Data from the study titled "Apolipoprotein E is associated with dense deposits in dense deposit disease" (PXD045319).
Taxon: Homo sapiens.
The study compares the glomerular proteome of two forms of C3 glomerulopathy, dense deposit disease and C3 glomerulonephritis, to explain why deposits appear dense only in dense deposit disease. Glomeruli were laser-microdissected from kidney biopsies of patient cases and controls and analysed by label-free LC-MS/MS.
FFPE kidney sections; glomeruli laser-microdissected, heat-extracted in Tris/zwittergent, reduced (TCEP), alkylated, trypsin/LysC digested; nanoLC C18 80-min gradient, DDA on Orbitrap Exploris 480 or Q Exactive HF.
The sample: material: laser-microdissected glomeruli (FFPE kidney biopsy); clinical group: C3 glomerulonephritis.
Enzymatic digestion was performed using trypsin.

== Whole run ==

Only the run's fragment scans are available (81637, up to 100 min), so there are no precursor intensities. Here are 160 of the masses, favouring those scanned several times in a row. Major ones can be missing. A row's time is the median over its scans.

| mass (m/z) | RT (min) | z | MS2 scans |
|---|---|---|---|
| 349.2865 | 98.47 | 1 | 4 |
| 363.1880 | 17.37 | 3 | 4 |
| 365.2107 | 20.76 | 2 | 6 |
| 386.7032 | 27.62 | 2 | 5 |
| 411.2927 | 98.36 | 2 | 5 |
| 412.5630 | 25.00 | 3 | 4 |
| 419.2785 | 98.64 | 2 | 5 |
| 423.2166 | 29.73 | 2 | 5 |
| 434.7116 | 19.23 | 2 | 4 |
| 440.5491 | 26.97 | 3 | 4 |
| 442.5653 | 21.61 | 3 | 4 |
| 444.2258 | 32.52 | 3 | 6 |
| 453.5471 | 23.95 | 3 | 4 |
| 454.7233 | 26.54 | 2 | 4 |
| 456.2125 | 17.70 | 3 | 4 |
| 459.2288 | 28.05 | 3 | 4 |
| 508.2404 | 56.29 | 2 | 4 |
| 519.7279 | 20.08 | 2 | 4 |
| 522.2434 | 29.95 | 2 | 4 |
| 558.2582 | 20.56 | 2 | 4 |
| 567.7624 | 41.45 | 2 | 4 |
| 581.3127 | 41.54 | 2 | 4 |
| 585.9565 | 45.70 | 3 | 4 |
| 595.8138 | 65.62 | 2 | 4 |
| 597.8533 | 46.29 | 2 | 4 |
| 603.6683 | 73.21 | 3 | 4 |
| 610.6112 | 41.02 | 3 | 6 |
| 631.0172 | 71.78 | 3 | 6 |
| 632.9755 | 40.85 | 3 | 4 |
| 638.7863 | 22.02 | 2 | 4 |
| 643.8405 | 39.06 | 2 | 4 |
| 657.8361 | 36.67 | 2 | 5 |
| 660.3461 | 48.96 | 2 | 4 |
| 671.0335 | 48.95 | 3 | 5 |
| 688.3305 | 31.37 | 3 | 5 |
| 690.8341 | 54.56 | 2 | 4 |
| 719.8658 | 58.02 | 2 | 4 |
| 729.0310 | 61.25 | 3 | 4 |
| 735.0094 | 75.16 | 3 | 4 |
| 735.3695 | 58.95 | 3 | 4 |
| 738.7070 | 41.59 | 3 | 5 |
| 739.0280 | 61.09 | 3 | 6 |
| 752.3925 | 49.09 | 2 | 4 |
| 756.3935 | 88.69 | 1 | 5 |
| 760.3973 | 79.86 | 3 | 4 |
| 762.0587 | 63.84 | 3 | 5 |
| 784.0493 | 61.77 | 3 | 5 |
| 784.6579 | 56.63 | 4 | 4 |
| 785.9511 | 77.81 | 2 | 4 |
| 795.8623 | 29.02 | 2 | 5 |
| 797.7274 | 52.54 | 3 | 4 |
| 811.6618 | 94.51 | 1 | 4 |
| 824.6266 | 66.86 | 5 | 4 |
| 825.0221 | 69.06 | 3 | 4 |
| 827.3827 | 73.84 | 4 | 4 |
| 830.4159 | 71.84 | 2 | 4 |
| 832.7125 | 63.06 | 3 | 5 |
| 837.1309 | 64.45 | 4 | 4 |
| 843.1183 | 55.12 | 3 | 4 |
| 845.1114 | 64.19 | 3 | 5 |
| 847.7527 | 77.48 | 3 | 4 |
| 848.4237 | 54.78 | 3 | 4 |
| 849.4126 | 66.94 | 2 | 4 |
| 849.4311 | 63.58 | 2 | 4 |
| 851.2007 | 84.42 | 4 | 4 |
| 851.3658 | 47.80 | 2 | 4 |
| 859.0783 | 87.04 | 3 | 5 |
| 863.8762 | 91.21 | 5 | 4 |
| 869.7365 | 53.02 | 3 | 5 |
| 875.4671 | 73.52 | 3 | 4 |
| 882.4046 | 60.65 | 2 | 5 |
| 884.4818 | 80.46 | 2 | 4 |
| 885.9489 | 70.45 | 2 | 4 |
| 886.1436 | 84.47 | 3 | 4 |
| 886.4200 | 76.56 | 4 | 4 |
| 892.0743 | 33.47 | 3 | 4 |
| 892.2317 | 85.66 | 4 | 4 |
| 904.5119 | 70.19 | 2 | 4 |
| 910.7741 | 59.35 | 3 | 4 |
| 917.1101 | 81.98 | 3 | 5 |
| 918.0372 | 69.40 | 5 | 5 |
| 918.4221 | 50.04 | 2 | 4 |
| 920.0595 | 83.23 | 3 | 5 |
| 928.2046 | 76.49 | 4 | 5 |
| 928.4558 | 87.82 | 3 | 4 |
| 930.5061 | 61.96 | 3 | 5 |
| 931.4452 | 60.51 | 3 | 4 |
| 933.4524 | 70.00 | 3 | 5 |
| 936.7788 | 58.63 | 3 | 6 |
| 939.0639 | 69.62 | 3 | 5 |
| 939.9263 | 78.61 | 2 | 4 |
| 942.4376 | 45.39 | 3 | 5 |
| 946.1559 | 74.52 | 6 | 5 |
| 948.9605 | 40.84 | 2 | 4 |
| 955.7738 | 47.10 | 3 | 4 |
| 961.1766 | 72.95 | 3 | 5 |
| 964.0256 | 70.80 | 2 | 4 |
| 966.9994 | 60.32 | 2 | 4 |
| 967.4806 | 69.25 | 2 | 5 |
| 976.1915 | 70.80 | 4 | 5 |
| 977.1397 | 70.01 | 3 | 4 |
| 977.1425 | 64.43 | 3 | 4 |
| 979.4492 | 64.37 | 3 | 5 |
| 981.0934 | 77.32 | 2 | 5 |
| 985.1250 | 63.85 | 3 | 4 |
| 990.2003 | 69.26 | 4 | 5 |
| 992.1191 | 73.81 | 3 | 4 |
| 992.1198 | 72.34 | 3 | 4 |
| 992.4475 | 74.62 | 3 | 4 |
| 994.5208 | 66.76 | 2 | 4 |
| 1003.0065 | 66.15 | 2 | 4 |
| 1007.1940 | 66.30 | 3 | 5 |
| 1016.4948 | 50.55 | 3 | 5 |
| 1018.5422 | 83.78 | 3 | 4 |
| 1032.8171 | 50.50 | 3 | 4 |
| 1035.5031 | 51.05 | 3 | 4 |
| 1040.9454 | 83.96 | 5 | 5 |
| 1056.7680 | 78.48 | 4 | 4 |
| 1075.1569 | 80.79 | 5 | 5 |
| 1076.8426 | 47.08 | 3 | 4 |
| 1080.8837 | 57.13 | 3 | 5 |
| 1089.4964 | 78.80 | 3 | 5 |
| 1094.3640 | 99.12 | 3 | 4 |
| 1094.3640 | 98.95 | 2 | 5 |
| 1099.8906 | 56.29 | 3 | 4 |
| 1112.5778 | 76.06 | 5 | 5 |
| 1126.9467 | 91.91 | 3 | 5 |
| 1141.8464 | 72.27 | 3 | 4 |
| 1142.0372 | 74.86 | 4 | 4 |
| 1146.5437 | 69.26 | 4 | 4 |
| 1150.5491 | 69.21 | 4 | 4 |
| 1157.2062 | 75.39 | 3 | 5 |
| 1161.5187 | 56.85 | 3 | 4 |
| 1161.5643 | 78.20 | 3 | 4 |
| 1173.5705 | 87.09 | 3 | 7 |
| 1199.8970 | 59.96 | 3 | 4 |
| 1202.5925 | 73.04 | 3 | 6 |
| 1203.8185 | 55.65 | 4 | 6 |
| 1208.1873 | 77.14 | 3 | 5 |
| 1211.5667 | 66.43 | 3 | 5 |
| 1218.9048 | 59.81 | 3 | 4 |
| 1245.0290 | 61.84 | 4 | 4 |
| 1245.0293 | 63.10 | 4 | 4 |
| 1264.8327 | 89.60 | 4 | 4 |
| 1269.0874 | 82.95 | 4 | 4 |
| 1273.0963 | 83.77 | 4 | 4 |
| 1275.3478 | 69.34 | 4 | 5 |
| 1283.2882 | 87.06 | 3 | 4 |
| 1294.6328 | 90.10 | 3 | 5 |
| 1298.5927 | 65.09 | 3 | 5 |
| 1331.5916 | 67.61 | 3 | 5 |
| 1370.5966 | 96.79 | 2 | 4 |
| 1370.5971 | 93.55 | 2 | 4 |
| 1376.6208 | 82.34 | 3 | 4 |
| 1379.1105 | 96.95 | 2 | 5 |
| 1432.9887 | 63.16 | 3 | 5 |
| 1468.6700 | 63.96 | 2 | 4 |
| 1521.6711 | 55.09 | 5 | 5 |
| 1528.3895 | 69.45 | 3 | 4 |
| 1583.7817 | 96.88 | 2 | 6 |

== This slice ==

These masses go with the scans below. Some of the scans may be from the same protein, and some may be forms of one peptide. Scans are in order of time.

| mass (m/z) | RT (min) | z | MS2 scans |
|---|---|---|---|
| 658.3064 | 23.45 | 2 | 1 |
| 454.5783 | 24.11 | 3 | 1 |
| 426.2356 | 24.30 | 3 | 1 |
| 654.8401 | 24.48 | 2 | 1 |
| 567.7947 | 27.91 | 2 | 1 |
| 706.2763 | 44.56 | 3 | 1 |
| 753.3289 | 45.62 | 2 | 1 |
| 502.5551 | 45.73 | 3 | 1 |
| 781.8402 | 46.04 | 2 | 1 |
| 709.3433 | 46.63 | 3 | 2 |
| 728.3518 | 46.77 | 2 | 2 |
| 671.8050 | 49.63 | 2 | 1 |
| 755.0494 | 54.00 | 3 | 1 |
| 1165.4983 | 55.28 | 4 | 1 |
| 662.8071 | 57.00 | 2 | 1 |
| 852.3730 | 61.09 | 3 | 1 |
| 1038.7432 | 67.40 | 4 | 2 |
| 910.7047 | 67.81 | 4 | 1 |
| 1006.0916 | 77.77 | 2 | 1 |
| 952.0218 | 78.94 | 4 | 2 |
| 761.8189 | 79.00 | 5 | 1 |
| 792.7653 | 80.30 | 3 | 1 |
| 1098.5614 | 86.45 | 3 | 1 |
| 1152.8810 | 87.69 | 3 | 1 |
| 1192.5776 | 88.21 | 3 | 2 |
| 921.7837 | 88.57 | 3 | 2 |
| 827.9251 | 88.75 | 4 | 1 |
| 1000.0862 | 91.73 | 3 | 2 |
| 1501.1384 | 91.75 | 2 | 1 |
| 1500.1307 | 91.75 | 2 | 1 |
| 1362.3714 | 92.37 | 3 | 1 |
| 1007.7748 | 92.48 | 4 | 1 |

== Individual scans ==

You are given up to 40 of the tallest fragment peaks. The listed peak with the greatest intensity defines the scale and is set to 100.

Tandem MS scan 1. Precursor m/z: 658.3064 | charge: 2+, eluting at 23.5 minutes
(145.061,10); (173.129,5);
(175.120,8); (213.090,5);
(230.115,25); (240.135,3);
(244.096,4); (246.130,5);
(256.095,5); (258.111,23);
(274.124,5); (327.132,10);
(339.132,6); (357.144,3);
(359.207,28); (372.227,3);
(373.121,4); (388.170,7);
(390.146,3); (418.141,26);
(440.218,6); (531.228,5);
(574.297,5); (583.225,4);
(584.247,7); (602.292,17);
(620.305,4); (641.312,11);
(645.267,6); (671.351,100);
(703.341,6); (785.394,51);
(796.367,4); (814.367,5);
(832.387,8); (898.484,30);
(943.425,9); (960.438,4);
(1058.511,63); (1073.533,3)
First choice: (cam)-AEC(cam)LNPSQPSR - 0.65
Source protein: Nidogen-1 (NID1, P14543), if the peptide is right
Identified fragments:
y1+: 175.120
a2+: 230.115
C(cam)L-CO internal: 246.130
b2+: 258.111
C(cam)L internal: 274.124
y3+: 359.207
C(cam)LN internal: 388.170
a3+: 390.146
b3+: 418.141
b4+: 531.228
y5+: 574.297
b5+: 645.267
y6+: 671.351
y7+: 785.394
y8+: 898.484
y9+: 1058.511

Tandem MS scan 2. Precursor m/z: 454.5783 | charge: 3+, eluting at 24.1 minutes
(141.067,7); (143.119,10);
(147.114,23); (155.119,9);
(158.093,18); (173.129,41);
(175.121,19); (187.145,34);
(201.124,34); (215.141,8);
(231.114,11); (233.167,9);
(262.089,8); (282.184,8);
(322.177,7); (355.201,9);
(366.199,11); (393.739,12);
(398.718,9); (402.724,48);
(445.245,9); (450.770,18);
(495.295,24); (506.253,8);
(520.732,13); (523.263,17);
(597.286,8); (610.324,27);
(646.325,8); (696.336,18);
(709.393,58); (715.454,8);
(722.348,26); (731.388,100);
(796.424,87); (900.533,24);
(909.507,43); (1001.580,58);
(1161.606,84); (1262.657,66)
First choice: VTC(cam)TNAELVK(me)GR - 0.70; VTC(cam)TNAE(me)LVKGR - 0.15
The peaks do not settle the modification site.
Source protein: Complement C5 (C5, P01031)
Identified fragments (top candidate):
y1-NH3+: 158.093
a2+: 173.129
y1+: 175.121
b2+: 201.124
y8++: 450.770
y6+: 715.454
y8+: 900.533
y9+: 1001.580
y10+: 1161.606
y11+: 1262.657

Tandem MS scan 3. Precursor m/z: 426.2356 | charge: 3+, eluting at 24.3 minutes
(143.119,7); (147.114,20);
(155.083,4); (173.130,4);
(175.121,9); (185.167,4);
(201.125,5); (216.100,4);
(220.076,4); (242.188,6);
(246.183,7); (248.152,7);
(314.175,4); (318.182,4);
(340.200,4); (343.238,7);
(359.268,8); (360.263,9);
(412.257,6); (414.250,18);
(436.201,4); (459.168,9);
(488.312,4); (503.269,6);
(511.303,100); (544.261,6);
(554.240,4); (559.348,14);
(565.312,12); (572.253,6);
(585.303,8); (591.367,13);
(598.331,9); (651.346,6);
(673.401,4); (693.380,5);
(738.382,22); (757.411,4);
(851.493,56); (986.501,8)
First choice: K(me)VTC(cam)TNAELVK - 0.90
Source protein: Complement C5 (C5, P01031)
Identified fragments:
y1+: 147.114
b2+: 242.188
y2+: 246.183
b3+: 343.238
y3+: 359.268
y4+: 488.312
b4+: 503.269
y5+: 559.348
y6+: 673.401
y7-NH3+: 757.411

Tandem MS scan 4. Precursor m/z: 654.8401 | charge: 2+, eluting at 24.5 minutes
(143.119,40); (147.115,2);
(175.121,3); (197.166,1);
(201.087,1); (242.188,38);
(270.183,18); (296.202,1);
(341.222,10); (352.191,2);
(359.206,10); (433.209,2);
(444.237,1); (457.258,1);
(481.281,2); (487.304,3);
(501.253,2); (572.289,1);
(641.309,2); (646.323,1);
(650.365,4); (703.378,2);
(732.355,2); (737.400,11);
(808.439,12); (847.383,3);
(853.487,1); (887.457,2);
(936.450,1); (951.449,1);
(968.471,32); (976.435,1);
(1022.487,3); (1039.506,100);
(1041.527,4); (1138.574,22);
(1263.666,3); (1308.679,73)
First choice: (cam)-IVAC(cam)ASYKPSR - 0.85
Source protein: Complement C5 (C5, P01031)
Identified fragments:
a1+: 143.119
y1+: 175.121
a2+: 242.188
b2+: 270.183
b3+: 341.222
y3+: 359.206
y4+: 487.304
b4+: 501.253
b5+: 572.289
b6-H2O+: 641.309
y5+: 650.365
y6+: 737.400
y7+: 808.439
y8-NH3+: 951.449
y8+: 968.471
y9-NH3+: 1022.487
y9+: 1039.506
y10+: 1138.574
precursor+: 1308.679

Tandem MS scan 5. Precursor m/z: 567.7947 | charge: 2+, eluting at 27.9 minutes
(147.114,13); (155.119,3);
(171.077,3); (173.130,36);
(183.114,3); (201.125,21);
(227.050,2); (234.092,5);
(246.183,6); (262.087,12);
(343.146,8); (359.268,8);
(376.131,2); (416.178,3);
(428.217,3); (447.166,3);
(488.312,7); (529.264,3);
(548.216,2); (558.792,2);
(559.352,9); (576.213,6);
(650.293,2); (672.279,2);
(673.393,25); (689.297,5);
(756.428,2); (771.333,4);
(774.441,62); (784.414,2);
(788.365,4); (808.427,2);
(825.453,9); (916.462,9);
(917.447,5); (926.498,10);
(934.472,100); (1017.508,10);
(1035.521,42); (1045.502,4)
Relative to scan 3, the neutral mass is about 142.11 Da lighter. Recurring here: scan 3's y1+, y2+, y3+, y4+, y5+ and y6+. Shifted by that mass: scan 3's b3+ to 201.125 (b2+ here).
First choice: VTC(cam)TNAELVK - 0.99
Source protein: Complement C5 (C5, P01031)
Identified fragments:
y1+: 147.114
a2+: 173.130
b2-H2O+: 183.114
b2+: 201.125
TC(cam)-CO internal: 234.092
y2+: 246.183
TC(cam) internal: 262.087
b3-H2O+: 343.146
y3+: 359.268
C(cam)TN internal: 376.131
TNAE internal: 416.178
NAEL internal: 428.217
C(cam)TNA internal: 447.166
y4+: 488.312
precursor-H2O++: 558.792
y5+: 559.352
y6+: 673.393
y7-H2O+: 756.428
y7+: 774.441
y8-H2O+: 916.462
y8-NH3+: 917.447
y8+: 934.472
y9-H2O+: 1017.508
y9+: 1035.521

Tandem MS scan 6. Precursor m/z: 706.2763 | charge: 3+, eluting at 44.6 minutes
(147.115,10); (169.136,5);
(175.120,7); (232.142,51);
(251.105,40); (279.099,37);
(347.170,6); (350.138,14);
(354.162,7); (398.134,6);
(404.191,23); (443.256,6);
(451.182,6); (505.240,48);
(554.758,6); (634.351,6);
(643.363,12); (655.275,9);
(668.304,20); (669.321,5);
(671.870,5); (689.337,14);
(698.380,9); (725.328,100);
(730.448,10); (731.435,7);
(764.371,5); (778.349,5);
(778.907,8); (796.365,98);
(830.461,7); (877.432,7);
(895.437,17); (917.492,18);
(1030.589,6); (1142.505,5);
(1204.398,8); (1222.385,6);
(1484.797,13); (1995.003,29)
First choice: DYATGFC(cam)C(cam)SC(cam)VAGYTGN(deam)GR - 0.99
Source protein: Nidogen-1 (NID1, P14543)
Identified fragments:
y1+: 175.120
y2+: 232.142
a2+: 251.105
b2+: 279.099
y3+: 347.170
b3+: 350.138
y7-H2O++: 354.162
y4+: 404.191
b4+: 451.182
y5+: 505.240
b6+: 655.275
y6+: 668.304
y7+: 725.328
y8-H2O+: 778.349
y8+: 796.365
y9-H2O+: 877.432
y9+: 895.437
y11+: 1142.505
b10-H2O+: 1204.398

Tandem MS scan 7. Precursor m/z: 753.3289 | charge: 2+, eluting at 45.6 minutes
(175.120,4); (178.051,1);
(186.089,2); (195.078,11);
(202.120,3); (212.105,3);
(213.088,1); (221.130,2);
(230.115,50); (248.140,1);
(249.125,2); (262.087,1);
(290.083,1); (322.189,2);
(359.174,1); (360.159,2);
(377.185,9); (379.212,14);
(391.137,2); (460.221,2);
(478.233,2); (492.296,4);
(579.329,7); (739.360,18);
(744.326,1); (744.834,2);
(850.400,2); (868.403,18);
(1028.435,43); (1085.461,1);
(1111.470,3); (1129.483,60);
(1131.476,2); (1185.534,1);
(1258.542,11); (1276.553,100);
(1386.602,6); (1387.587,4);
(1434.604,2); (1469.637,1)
First choice: TQFTC(cam)EC(cam)SIGFR - 0.99
Source protein: Nidogen-1 (NID1, P14543)
Identified fragments:
y1+: 175.120
a2+: 202.120
b2-H2O+: 212.105
b2-NH3+: 213.088
FT-CO internal: 221.130
b2+: 230.115
FT internal: 249.125
TC(cam) internal: 262.087
C(cam)E internal: 290.083
y2+: 322.189
b3-H2O+: 359.174
b3-NH3+: 360.159
b3+: 377.185
y3+: 379.212
b4-H2O+: 460.221
b4+: 478.233
y4+: 492.296
y5+: 579.329
y6+: 739.360
precursor-H2O++: 744.326
precursor-H2O++ isotope: 744.834
y7-H2O+: 850.400
y7+: 868.403
y8+: 1028.435
y9-H2O+: 1111.470
y9+: 1129.483
y10-H2O+: 1258.542
y10+: 1276.553
y11-H2O+: 1386.602
y11-NH3+: 1387.587

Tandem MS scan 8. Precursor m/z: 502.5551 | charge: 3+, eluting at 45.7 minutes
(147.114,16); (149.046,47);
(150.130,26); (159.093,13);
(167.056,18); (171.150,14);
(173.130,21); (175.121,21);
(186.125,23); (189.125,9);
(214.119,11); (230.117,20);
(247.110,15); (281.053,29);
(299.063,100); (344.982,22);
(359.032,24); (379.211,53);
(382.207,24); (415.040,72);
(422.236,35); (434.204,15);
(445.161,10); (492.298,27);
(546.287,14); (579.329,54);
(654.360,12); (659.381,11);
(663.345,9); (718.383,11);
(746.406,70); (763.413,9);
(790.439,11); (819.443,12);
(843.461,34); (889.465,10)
The same neutral mass as scan 7, in a different charge state and at about the same time. The peaks in common include that scan's b2+, y1+, y3+, y4+ and y5+.
First choice: TQFTC(cam)EC(cam)SIGFR - 0.90
Source protein: Nidogen-1 (NID1, P14543)
Identified fragments:
y1+: 175.121
b2+: 230.117
y3+: 379.211
y4+: 492.298
y5+: 579.329

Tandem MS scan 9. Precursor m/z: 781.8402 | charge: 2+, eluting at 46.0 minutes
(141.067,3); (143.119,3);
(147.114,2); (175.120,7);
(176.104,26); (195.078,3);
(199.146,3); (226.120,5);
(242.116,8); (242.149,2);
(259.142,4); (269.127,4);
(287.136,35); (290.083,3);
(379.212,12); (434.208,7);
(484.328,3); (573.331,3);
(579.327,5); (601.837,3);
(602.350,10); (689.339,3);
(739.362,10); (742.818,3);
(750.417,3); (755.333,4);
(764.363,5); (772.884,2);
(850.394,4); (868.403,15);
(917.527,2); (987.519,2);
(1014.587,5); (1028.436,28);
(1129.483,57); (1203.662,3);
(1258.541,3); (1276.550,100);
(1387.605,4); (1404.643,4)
Against scan 8, the neutral mass is about 57.02 Da heavier. Shared peaks include scan 8's y1+, y3+ and y5+. Moved by the same mass: that scan's b2+ to 287.136.
First choice: (cam)-TQFTC(cam)EC(cam)SIGFR - 0.65
Source protein: Nidogen-1 (NID1, P14543), if the peptide is right
Identified fragments:
y1+: 175.120
a2+: 259.142
b2-H2O+: 269.127
b2+: 287.136
C(cam)E internal: 290.083
y3+: 379.212
b3+: 434.208
y5+: 579.327
y6+: 739.362
y7-H2O+: 850.394
y7+: 868.403
y8+: 1028.436
y9+: 1129.483
y10-H2O+: 1258.541
y10+: 1276.550

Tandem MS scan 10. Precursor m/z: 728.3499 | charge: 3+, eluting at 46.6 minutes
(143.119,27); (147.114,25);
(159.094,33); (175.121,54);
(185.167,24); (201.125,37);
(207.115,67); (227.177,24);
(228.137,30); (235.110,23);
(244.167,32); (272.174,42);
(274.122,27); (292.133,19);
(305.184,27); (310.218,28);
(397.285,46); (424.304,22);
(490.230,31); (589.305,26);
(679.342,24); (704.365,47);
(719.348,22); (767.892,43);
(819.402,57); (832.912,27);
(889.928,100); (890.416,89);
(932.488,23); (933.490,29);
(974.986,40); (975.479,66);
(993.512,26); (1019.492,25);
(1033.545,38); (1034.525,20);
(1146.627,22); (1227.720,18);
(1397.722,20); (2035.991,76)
First choice: FSGIDEHGH(cam)LTIDTELEGR - 0.35
Source protein: Nidogen-1 (NID1, P14543), if the peptide is right
Identified fragments:
y1+: 175.121
a2+: 207.115
b2+: 235.110
b3-H2O+: 274.122
b3+: 292.133
y6+: 704.365
y13++: 767.892
y15++: 889.928
y8+: 932.488
y17++: 974.986
y17++ isotope: 975.479
y12+: 1397.722
y18+: 2035.991

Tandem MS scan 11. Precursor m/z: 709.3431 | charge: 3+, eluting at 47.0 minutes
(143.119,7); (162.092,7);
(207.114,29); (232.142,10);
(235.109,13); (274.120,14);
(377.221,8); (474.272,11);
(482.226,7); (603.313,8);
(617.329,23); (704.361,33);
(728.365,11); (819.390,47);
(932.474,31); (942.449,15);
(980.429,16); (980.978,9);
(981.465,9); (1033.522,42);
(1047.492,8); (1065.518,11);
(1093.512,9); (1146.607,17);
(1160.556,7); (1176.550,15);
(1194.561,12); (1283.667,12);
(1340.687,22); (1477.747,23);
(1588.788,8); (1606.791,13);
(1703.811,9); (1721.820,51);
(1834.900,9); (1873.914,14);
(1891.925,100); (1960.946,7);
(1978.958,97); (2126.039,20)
First choice: FSGIDEHGHLTIDTELEGR - 0.99
Source protein: Nidogen-1 (NID1, P14543)
Identified fragments:
a2+: 207.114
y2+: 232.142
b2+: 235.109
b3-H2O+: 274.120
y4+: 474.272
y5+: 603.313
y6+: 704.361
y7+: 819.390
y8+: 932.474
b9+: 980.429
y18-H2O++: 980.978
y18-NH3++: 981.465
y9+: 1033.522
a10+: 1065.518
b10+: 1093.512
y10+: 1146.607
b11-H2O+: 1176.550
b11+: 1194.561
y11+: 1283.667
y12+: 1340.687
y13+: 1477.747
y14-H2O+: 1588.788
y14+: 1606.791
y15-H2O+: 1703.811
y15+: 1721.820
y16+: 1834.900
y17-H2O+: 1873.914
y17+: 1891.925
y18-H2O+: 1960.946
y18+: 1978.958
precursor+: 2126.039

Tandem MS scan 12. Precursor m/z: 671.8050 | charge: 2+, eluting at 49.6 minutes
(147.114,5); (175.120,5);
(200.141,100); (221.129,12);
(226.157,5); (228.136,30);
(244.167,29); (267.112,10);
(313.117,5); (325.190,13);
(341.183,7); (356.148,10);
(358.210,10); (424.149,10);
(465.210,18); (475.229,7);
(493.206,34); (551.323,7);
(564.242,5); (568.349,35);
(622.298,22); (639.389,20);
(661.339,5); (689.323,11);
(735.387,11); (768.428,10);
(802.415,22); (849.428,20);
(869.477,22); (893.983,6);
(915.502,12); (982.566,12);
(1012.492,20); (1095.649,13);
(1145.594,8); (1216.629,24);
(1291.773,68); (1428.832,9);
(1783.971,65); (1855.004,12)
First choice: SN(deam)GAYNIFANDR - 0.90
Source protein: Nidogen-1 (NID1, P14543)
Identified fragments:
y1+: 175.120
b4-H2O+: 313.117
y4+: 475.229
y5+: 622.298
y6+: 735.387
y7+: 849.428
y8+: 1012.492

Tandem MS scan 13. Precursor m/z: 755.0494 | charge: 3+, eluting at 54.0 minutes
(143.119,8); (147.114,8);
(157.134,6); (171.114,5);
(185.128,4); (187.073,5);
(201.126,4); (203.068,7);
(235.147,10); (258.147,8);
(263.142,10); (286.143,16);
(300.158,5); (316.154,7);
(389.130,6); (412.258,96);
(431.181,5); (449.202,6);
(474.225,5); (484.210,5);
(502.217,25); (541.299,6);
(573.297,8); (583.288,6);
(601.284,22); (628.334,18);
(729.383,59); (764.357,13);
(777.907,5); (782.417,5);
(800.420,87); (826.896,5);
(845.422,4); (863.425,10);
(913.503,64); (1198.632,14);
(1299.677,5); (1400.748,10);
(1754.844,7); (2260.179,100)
First choice: SDIDAVYVTTN(deam)GIIATSEPPAK - 0.95
Source protein: Nidogen-1 (NID1, P14543)
Identified fragments:
AV-CO internal: 143.119
y1+: 147.114
IA-CO internal: 157.134
AV internal: 171.114
IA internal: 185.128
DA internal: 187.073
y2-NH3+: 201.126
b2+: 203.068
VY-CO internal: 235.147
VY internal: 263.142
DAV internal: 286.143
IDA internal: 300.158
b3+: 316.154
y4+: 412.258
b4+: 431.181
a5+: 474.225
b5-H2O+: 484.210
b5+: 502.217
y5+: 541.299
b6+: 601.284
y6+: 628.334
y7+: 729.383
b7+: 764.357
y8-H2O+: 782.417
y8+: 800.420
b8-H2O+: 845.422
b8+: 863.425
y9+: 913.503
y12+: 1198.632
y13+: 1299.677
y14+: 1400.748

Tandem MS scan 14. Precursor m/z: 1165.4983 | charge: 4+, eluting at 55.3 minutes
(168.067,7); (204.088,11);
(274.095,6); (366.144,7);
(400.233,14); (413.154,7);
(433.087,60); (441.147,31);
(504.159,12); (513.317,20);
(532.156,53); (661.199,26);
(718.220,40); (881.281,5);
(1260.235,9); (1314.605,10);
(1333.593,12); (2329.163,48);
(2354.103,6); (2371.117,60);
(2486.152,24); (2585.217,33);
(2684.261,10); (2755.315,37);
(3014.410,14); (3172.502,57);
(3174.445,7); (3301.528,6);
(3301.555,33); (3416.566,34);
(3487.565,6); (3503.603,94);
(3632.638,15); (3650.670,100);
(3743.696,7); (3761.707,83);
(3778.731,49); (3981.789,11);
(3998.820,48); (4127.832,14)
First choice: unidentified

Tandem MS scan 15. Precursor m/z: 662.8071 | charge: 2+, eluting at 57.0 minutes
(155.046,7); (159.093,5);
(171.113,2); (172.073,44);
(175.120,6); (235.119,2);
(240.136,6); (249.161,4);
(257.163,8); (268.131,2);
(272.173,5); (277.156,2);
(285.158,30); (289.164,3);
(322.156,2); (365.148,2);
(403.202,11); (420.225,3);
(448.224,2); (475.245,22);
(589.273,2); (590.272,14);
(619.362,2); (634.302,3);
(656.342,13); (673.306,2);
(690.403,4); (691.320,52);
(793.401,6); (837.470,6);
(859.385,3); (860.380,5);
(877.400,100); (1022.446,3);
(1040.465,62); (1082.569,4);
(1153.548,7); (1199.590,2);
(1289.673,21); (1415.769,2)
First choice: GNLYWTDWNR - 0.99
Source protein: Nidogen-1 (NID1, P14543) (or a close relative)
Identified fragments:
b2-NH3+: 155.046
imm. W: 159.093
b2+: 172.073
y1+: 175.120
LY-CO internal: 249.161
a3+: 257.163
b3-NH3+: 268.131
LY internal: 277.156
b3+: 285.158
y2+: 289.164
a4+: 420.225
b4+: 448.224
y3+: 475.245
y4+: 590.272
b5+: 634.302
y5-H2O+: 673.306
y5+: 691.320
y6-H2O+: 859.385
y6-NH3+: 860.380
y6+: 877.400
y7-H2O+: 1022.446
y7+: 1040.465
y8+: 1153.548

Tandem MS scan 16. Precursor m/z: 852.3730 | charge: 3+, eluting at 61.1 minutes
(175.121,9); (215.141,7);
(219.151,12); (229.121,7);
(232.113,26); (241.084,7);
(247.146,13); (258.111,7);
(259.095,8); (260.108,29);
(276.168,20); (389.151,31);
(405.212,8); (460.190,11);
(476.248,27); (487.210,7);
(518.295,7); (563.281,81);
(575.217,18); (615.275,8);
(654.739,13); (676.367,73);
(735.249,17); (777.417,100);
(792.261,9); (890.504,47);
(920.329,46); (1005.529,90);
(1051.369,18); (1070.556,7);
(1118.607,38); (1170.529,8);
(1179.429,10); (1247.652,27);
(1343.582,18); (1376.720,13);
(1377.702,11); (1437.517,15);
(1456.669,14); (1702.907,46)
First choice: C(cam)VEADC(cam)GQMQEELDLTISAETR - 0.99
Source protein: Complement C5 (C5, P01031)
Identified fragments:
y1+: 175.121
LT internal: 215.141
VE internal: 229.121
a2+: 232.113
EE-H2O internal: 241.084
QE internal: 258.111
EE internal: 259.095
b2+: 260.108
y2+: 276.168
b3+: 389.151
y3+: 405.212
b4+: 460.190
y4+: 476.248
EELD internal: 487.210
y5+: 563.281
b5+: 575.217
y6+: 676.367
b6+: 735.249
y7+: 777.417
y8+: 890.504
b8+: 920.329
y9+: 1005.529
b9+: 1051.369
y10+: 1118.607
b10+: 1179.429
y11+: 1247.652
b12+: 1437.517

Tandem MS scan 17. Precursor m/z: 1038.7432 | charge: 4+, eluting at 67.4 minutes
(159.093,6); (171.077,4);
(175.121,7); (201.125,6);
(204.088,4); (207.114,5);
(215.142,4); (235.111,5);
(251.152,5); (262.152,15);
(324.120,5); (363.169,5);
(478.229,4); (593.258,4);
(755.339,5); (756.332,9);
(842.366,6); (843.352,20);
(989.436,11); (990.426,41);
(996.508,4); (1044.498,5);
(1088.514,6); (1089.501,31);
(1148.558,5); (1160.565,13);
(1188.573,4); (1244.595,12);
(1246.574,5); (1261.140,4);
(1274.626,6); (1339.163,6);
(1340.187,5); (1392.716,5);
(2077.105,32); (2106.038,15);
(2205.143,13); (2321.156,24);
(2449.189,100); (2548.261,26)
First choice: SFQLAVETFHQQHPQVIDVDEVEETGVVFSYN(deam)TDSR - 0.85
Source protein: Nidogen-1 (NID1, P14543)
Identified fragments:
y1+: 175.121
a2+: 207.114
b2+: 235.111
y2+: 262.152
b3+: 363.169
y4+: 478.229
y5+: 593.258
y6+: 756.332
y7+: 843.352
y8+: 990.426
y9+: 1089.501
b10+: 1160.565
y10+: 1188.573
b22++: 1274.626
b23++: 1339.163
b18+: 2106.038
b19+: 2205.143
b21+: 2449.189
b22+: 2548.261

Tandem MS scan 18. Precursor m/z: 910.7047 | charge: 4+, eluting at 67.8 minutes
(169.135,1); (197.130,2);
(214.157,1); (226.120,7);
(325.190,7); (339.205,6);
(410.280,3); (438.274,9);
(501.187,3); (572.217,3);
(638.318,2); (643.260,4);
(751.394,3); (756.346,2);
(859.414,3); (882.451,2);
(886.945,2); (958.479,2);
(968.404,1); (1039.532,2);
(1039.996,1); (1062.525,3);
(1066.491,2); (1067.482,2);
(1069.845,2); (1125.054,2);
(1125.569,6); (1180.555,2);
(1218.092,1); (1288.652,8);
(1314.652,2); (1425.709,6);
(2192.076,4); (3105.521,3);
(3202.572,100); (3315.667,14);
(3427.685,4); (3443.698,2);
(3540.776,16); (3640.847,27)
First choice: VPQIPFGSSVH(cam)IEPYTELYHYSTSVITSSSTR - 0.25; VPQIPFGSSVHIEPYTE(cam)LYHYSTSVITSSSTR - 0.10
The peaks do not settle the modification site.
Source protein: Nidogen-1 (NID1, P14543), if the peptide is right
Identified fragments (top candidate):
a2+: 169.135
b2+: 197.130
PQ internal: 226.120
b3+: 325.190
PQI internal: 339.205
a4+: 410.280
b4+: 438.274
y6+: 638.318
y7+: 751.394
y11+: 1125.569
y12+: 1288.652
y22++: 1314.652
y13+: 1425.709
y19+: 2192.076
y27+: 3105.521
y28+: 3202.572
y29+: 3315.667
y30+: 3443.698
y31+: 3540.776

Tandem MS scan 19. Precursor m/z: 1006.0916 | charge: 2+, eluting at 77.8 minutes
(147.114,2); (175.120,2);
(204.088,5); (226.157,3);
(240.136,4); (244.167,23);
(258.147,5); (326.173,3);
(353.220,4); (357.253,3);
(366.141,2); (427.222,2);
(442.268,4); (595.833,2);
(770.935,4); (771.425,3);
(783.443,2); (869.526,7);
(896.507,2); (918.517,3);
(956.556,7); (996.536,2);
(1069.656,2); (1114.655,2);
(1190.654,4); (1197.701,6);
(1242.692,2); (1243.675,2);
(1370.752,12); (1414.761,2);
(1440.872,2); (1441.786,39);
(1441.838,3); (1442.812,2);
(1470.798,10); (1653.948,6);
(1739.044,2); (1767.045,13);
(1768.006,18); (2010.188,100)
First choice: KDIVARLQTQASATVAIPK as its M+1 isotope - 0.45
Source protein: Vigilin (HDLBP, Q00341), if the peptide is right
Identified fragments:
y1+: 147.114
y2-H2O+: 226.157
y2+: 244.167
y3+: 357.253
b15-NH3++: 783.443
b16+: 1653.948
b17+: 1767.045
precursor+: 2010.188

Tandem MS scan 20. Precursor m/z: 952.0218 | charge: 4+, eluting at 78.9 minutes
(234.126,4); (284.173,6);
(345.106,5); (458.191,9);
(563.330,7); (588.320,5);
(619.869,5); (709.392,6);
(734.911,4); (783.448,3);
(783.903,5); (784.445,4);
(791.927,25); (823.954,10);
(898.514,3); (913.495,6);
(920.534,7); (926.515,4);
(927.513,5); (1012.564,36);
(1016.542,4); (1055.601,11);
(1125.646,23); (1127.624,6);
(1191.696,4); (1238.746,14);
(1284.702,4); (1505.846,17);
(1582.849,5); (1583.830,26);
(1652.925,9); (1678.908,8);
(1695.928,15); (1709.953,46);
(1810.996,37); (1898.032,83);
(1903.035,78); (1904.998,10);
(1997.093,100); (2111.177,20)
First choice: NFLGRPVEVLLNDDLIVSTGFGSGLATVHVTTVVHK - 0.90
Source protein: Complement C5 (C5, P01031)
Identified fragments:
a2+: 234.126
y2+: 284.173
NDD internal: 345.106
LNDD internal: 458.191
b10++: 563.330
b5+: 588.320
b11++: 619.869
b7+: 784.445
b14++: 791.927
b8+: 913.495
y8+: 920.534
b9+: 1012.564
y21++: 1055.601
b10+: 1125.646
y11+: 1191.696
b11+: 1238.746
y15+: 1505.846
b14+: 1582.849
y16+: 1652.925
b15-NH3+: 1678.908
b15+: 1695.928
y17+: 1709.953
y18+: 1810.996
y19+: 1898.032
y20+: 1997.093

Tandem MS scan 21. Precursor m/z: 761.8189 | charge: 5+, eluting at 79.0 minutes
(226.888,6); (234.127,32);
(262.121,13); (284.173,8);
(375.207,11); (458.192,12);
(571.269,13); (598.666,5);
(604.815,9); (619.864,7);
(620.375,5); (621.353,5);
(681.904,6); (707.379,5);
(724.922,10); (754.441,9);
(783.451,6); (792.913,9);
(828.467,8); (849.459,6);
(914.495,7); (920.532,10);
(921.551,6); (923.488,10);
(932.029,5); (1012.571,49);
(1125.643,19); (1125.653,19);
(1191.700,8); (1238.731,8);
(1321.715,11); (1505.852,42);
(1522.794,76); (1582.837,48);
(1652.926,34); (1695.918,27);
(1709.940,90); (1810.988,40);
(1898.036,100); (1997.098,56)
The same neutral mass as scan 20, at another charge and at about the same time. The peaks in common include scan 20's y8+, y11+, y15+, y16+, y17+, y18+, y19+ and y20+.
First choice: NFLGRPVEVLLNDDLIVSTGFGSGLATVHVTTVVHK - 0.90
Source protein: Complement C5 (C5, P01031)
Identified fragments:
a2+: 234.127
b2+: 262.121
y2+: 284.173
b3+: 375.207
LNDD internal: 458.192
b11++: 619.864
y14++: 724.922
y8+: 920.532
b9+: 1012.571
b10+: 1125.643
y11+: 1191.700
b11+: 1238.731
y15+: 1505.852
b14+: 1582.837
y16+: 1652.926
b15+: 1695.918
y17+: 1709.940
y18+: 1810.988
y19+: 1898.036
y20+: 1997.098

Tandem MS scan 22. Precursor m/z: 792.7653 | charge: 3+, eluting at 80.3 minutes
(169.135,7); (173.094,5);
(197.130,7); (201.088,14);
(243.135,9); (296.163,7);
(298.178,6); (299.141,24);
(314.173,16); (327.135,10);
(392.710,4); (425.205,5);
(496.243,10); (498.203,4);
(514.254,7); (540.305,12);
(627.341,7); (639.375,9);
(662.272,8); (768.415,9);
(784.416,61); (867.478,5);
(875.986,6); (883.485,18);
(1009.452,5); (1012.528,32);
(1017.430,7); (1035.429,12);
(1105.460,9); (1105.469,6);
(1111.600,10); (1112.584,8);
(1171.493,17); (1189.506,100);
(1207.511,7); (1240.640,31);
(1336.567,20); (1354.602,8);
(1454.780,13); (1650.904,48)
First choice: EALEALVPVTIEVEVPFDLHR - 0.99
Source protein: Vigilin (HDLBP, Q00341)
Identified fragments:
VP-CO internal: 169.135
a2+: 173.094
VP internal: 197.130
b2+: 201.088
LE internal: 243.135
b3-H2O+: 296.163
PVT internal: 298.178
b3+: 314.173
y6++: 392.710
b4-H2O+: 425.205
b5-H2O+: 496.243
b5+: 514.254
PVTIE internal: 540.305
b6+: 627.341
PVTIEV internal: 639.375
y13-H2O++: 768.415
y6+: 784.416
y7+: 883.485
y8+: 1012.528
y9+: 1111.600
y10+: 1240.640
y12+: 1454.780
y14+: 1650.904

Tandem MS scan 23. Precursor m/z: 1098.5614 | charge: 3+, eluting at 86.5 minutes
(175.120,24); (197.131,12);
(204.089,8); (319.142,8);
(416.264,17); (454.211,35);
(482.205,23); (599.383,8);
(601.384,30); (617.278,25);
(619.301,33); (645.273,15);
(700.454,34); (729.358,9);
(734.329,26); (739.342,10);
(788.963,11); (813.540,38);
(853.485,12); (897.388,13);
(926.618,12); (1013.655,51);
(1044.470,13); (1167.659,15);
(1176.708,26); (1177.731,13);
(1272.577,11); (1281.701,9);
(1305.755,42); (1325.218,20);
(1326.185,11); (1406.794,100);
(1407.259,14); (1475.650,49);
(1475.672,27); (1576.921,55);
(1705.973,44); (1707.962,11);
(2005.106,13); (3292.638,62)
First choice: YGGGFYSTQDTINAIEGLTEYSLLVK(cam)QLR - 0.90
Source protein: Complement C5 (C5, P01031)
Identified fragments:
y1+: 175.120
GGGF internal: 319.142
y3+: 416.264
a5+: 454.211
b5+: 482.205
y4+: 601.384
a6+: 617.278
b6+: 645.273
y5+: 700.454
y13++: 788.963
y6+: 813.540
y14++: 853.485
y7+: 926.618
y8+: 1013.655
y9+: 1176.708
b12-H2O+: 1272.577
y22++: 1281.701
y10+: 1305.755
y23++: 1325.218
y11+: 1406.794
b14+: 1475.650
y13+: 1576.921
y14+: 1705.973

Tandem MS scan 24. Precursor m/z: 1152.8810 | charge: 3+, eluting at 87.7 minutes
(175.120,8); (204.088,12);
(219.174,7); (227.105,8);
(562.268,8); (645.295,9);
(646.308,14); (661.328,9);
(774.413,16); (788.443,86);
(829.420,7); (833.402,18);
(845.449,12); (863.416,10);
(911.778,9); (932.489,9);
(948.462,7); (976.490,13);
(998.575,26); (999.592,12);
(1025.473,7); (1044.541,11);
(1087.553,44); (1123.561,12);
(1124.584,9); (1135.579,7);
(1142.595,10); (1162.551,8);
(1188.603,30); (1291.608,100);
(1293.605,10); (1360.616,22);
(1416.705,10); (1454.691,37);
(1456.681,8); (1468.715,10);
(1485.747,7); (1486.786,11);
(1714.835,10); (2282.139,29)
First choice: NTFQAVLASSDSSSYAIFLYPEDGLQFHTTF - 0.60
Source protein: Nidogen-1 (NID1, P14543), if the peptide is right
Identified fragments:
b5+: 562.268
y11++: 646.308
b6+: 661.328
b7+: 774.413
b8+: 845.449
b9+: 932.489
y11+: 1291.608
y12+: 1454.691
y14+: 1714.835

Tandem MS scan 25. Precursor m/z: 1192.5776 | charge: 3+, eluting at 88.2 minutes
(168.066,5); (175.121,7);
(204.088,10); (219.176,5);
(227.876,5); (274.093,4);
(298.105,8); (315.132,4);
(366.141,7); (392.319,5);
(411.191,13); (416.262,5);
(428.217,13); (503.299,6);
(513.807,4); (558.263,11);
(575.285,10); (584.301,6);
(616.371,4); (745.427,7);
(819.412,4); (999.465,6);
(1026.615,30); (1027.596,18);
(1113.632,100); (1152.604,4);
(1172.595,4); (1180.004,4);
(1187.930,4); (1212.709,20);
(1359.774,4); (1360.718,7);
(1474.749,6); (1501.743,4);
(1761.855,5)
First choice: (cam)-QELFPFGPGQGDLELEDGDDFVSPALELSGALR - 0.35
Source protein: Nidogen-1 (NID1, P14543), if the peptide is right
Identified fragments:
y1+: 175.121
b2-NH3+: 298.105
b2+: 315.132
b3-NH3+: 411.191
y4+: 416.262
b3+: 428.217
y5+: 503.299
y10++: 513.807
b4-NH3+: 558.263
b4+: 575.285
y6+: 616.371
y7+: 745.427
b6+: 819.412
y10+: 1026.615
y11+: 1113.632
y22-NH3++: 1172.595
y12+: 1212.709
y13+: 1359.774
y17+: 1761.855

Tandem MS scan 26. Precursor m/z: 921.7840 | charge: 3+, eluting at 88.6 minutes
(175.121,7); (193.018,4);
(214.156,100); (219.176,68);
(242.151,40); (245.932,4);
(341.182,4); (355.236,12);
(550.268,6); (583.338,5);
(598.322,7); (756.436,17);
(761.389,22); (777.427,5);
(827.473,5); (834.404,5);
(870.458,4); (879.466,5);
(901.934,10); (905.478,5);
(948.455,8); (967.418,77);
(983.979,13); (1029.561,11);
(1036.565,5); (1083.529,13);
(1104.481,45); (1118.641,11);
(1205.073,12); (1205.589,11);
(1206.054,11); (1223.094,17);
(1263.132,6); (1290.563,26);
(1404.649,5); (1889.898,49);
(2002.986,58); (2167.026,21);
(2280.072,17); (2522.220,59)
First choice: (cam)-AILENYISALNTLWHPEC(cam)FVC(cam)R - 0.60
Source protein: Paxillin (PXN, P49023), if the peptide is right
Identified fragments:
y1+: 175.121
a2+: 214.156
b2+: 242.151
b3+: 355.236
b5+: 598.322
b6+: 761.389
y14++: 901.934
y7+: 967.418
y17++: 1083.529
y8+: 1104.481
y19++: 1205.073
y9+: 1290.563
y15+: 1889.898
y16+: 2002.986
y18+: 2280.072
y20+: 2522.220

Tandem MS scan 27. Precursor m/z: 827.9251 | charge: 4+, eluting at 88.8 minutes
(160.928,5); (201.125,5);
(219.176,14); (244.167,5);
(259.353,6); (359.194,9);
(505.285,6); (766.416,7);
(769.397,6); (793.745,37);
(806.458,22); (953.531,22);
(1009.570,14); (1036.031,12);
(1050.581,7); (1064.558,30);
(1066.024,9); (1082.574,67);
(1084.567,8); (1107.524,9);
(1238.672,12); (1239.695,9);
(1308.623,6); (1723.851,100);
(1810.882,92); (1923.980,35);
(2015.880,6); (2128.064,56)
First choice: FRIFELFEVGFLSPATFTVYEYHRPDK - 0.90
Source protein: Complement C5 (C5, P01031)
Identified fragments:
LS internal: 201.125
y3+: 359.194
b6+: 806.458
b7+: 953.531
y17++: 1036.031
b8-H2O+: 1064.558
b8+: 1082.574
y8+: 1107.524
b10+: 1238.672
y14+: 1723.851
y15+: 1810.882
y16+: 1923.980
y18+: 2128.064

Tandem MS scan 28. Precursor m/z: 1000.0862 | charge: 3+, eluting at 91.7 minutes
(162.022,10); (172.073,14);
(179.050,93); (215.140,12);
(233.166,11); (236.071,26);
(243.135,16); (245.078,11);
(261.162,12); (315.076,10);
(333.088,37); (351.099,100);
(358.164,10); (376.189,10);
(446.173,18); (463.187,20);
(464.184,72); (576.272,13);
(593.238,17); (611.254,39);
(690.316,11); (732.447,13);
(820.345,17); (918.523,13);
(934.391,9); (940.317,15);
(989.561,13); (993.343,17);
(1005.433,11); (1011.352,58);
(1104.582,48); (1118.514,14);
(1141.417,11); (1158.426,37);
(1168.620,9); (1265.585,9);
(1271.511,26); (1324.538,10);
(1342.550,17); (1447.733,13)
First choice: DTTC(cam)SSC(cam)QAFLANLDEFAEDIFLNGC(cam) - 0.90
Source protein: Complement C5 (C5, P01031)
Identified fragments:
NG internal: 172.073
y1+: 179.050
FL-CO internal: 233.166
y2+: 236.071
DE internal: 245.078
FL internal: 261.162
y3-NH3+: 333.088
LDE internal: 358.164
DIF internal: 376.189
y4-NH3+: 446.173
DEFA internal: 463.187
y5-NH3+: 593.238
b8+: 940.317
b9-H2O+: 993.343
b9+: 1011.352
b10+: 1158.426
b11+: 1271.511
b12-H2O+: 1324.538
b12+: 1342.550

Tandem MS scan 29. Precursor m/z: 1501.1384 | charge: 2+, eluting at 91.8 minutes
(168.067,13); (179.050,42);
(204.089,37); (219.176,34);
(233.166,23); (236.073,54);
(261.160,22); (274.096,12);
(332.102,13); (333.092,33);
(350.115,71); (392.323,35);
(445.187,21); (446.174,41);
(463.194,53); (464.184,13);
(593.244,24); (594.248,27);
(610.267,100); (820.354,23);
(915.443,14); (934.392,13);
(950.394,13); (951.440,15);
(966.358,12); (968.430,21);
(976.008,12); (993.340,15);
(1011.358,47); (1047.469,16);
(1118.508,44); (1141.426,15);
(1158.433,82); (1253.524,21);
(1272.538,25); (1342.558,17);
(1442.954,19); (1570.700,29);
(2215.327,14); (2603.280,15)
First choice: DTTC(cam)SSC(cam)QAFLANLDEFAEDIFLNGC(cam) as its M+3 isotope - 0.90
Source protein: Complement C5 (C5, P01031)
Identified fragments:
y1+: 179.050
FL-CO internal: 233.166
y2+: 236.073
FL internal: 261.160
y3-NH3+: 333.092
y3+: 350.115
y4-H2O+: 445.187
y4-NH3+: 446.174
y4+: 463.194
y5-NH3+: 593.244
y5-NH3+ isotope: 594.248
y5+: 610.267
y7-H2O+: 820.354
y8-NH3+: 950.394
b9-H2O+: 993.340
b9+: 1011.358
b10+: 1158.433
b11-H2O+: 1253.524
b12+: 1342.558

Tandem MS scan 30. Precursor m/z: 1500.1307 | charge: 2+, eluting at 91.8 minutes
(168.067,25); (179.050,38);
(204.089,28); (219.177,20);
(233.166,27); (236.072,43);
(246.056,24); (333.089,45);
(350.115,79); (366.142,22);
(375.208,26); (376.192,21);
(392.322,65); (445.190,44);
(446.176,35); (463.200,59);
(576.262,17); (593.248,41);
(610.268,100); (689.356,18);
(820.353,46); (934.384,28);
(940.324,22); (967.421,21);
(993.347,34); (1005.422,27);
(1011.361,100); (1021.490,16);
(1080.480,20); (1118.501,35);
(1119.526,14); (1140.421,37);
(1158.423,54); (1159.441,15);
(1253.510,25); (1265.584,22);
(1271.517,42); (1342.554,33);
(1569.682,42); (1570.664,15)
First choice: DTTC(cam)SSC(cam)QAFLANLDEFAEDIFLNGC(cam) as its M+1 isotope - 0.90
Source protein: Complement C5 (C5, P01031)
Identified fragments:
y1+: 179.050
y2+: 236.072
y3-NH3+: 333.089
y3+: 350.115
FLN internal: 375.208
DIF internal: 376.192
y4-H2O+: 445.190
y4-NH3+: 446.176
y4+: 463.200
y5-NH3+: 593.248
y5+: 610.268
b8+: 940.324
y8+: 967.421
b9-H2O+: 993.347
b9+: 1011.361
b10-H2O+: 1140.421
b10+: 1158.423
b11-H2O+: 1253.510
b11+: 1271.517
b12+: 1342.554
b14+: 1569.682

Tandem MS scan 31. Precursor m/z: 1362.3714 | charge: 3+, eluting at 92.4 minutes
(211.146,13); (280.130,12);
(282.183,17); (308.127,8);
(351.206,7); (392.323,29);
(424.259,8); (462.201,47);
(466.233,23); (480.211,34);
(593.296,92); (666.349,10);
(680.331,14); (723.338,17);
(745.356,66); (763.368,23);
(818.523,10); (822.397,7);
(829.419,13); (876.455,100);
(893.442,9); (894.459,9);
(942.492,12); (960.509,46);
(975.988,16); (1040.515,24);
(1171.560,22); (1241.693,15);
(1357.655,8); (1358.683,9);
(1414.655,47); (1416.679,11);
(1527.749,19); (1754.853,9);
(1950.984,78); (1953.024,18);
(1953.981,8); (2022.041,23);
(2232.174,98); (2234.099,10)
First choice: (cam)-SYTAISTIPETVGYSLLPLAPVGGIIGWMFAVEQDGFK - 0.75
Source protein: Nidogen-1 (NID1, P14543), if the peptide is right
Identified fragments:
IP internal: 211.146
a2+: 280.130
PLA internal: 282.183
b2+: 308.127
y3+: 351.206
PVGGI internal: 424.259
b4-H2O+: 462.201
y4+: 466.233
b4+: 480.211
b5+: 593.296
b6+: 680.331
y6+: 723.338
b7-H2O+: 763.368
y7+: 822.397
b8-H2O+: 876.455
y8+: 893.442
b8+: 894.459
y18++: 975.988
y9+: 1040.515
y10+: 1171.560
y11+: 1357.655
y12+: 1414.655
y13+: 1527.749
y16+: 1754.853
b18+: 1950.984
y19+: 2022.041
b21+: 2232.174

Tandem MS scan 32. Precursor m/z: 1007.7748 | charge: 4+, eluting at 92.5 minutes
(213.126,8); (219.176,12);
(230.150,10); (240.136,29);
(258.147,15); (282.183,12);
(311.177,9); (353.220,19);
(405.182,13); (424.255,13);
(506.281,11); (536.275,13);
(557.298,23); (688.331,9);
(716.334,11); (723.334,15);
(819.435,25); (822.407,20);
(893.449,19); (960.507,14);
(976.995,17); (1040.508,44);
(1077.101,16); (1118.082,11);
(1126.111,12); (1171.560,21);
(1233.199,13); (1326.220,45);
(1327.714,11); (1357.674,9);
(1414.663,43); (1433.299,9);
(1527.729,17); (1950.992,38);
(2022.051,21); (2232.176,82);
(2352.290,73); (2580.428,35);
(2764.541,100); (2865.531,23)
First choice: SYTAISTIPETVGYSLLPLAPVGGIIGWMFAVEQDGFK - 0.90
Source protein: Nidogen-1 (NID1, P14543)
Identified fragments:
TVG-H2O internal: 240.136
TVG internal: 258.147
PLA internal: 282.183
PVGG internal: 311.177
b4-H2O+: 405.182
b5+: 536.275
y6+: 723.334
b8-H2O+: 819.435
y7+: 822.407
y8+: 893.449
y9+: 1040.508
y10+: 1171.560
y12+: 1414.663
y13+: 1527.729
y18+: 1950.992
y19+: 2022.051
y21+: 2232.176

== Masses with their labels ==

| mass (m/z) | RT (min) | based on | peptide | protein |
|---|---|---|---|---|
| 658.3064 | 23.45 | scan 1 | (cam)-AEC(cam)LNPSQPSR (uncertain) | NID1, if the peptide is right |
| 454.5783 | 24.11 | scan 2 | VTC(cam)TNAELVK(me)GR (site uncertain) | C5 |
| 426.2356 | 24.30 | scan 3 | K(me)VTC(cam)TNAELVK | C5 |
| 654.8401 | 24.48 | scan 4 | (cam)-IVAC(cam)ASYKPSR | C5 |
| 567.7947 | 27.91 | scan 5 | VTC(cam)TNAELVK | C5 |
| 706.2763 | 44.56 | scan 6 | DYATGFC(cam)C(cam)SC(cam)VAGYTGN(deam)GR | NID1 |
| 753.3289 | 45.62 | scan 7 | TQFTC(cam)EC(cam)SIGFR | NID1 |
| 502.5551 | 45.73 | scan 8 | TQFTC(cam)EC(cam)SIGFR | NID1 |
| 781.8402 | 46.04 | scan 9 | (cam)-TQFTC(cam)EC(cam)SIGFR (uncertain) | NID1, if the peptide is right |
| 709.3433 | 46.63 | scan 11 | FSGIDEHGHLTIDTELEGR | NID1 |
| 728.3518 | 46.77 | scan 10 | FSGIDEHGH(cam)LTIDTELEGR (only a guess) | NID1, if the peptide is right |
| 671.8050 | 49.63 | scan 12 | SN(deam)GAYNIFANDR | NID1 |
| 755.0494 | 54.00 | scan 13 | SDIDAVYVTTN(deam)GIIATSEPPAK | NID1 |
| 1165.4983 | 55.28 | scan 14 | not assigned | - |
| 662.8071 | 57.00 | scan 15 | GNLYWTDWNR | NID1 (or a close relative) |
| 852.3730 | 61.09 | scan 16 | C(cam)VEADC(cam)GQMQEELDLTISAETR | C5 |
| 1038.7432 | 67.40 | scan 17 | SFQLAVETFHQQHPQVIDVDEVEETGVVFSYN(deam)TDSR | NID1 |
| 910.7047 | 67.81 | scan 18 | VPQIPFGSSVH(cam)IEPYTELYHYSTSVITSSSTR (only a guess) | NID1, if the peptide is right |
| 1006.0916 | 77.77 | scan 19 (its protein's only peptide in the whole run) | KDIVARLQTQASATVAIPK as its M+1 isotope (only a guess) | HDLBP, if the peptide is right (rests on one peptide) |
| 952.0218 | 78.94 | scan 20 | NFLGRPVEVLLNDDLIVSTGFGSGLATVHVTTVVHK | C5 |
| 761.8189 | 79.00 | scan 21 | NFLGRPVEVLLNDDLIVSTGFGSGLATVHVTTVVHK | C5 |
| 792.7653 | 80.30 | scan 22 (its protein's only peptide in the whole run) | EALEALVPVTIEVEVPFDLHR | HDLBP (rests on one peptide) |
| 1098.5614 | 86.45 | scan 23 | YGGGFYSTQDTINAIEGLTEYSLLVK(cam)QLR | C5 |
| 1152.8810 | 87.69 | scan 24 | NTFQAVLASSDSSSYAIFLYPEDGLQFHTTF (uncertain) | NID1, if the peptide is right |
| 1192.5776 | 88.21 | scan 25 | (cam)-QELFPFGPGQGDLELEDGDDFVSPALELSGALR (only a guess) | NID1, if the peptide is right |
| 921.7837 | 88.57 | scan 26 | (cam)-AILENYISALNTLWHPEC(cam)FVC(cam)R (uncertain) | PXN, if the peptide is right |
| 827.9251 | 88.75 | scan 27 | FRIFELFEVGFLSPATFTVYEYHRPDK | C5 |
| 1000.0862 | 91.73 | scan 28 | DTTC(cam)SSC(cam)QAFLANLDEFAEDIFLNGC(cam) | C5 |
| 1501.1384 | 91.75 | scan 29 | DTTC(cam)SSC(cam)QAFLANLDEFAEDIFLNGC(cam) as its M+3 isotope | C5 |
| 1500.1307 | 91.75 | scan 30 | DTTC(cam)SSC(cam)QAFLANLDEFAEDIFLNGC(cam) as its M+1 isotope | C5 |
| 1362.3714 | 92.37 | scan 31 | (cam)-SYTAISTIPETVGYSLLPLAPVGGIIGWMFAVEQDGFK (uncertain) | NID1, if the peptide is right |
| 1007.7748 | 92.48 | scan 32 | SYTAISTIPETVGYSLLPLAPVGGIIGWMFAVEQDGFK | NID1 |

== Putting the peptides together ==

- Scans 2, 3, 4, 5, 16, 20, 21, 23, 27, 28, 29 and 30: 9 peptides of Complement C5 (C5, P01031). These scans cover residues 1280-1308, 1332-1367, 1402-1412, 1477-1503, 1527-1548, 1603-1615 and 1651-1676 of its 1676 residues.
- Scans 6, 7, 8, 11, 12, 13, 15, 17 and 32: 8 peptides of Nidogen-1 (NID1, P14543). These scans cover residues 69-90, 232-243, 352-387, 405-423, 469-506, 537-555, 691-702 and 1076-1085 of its 1247 residues. 1 of the peptides could also come from a close relative. Scans 1, 9, 10, 18, 24, 25 and 31 may belong here too.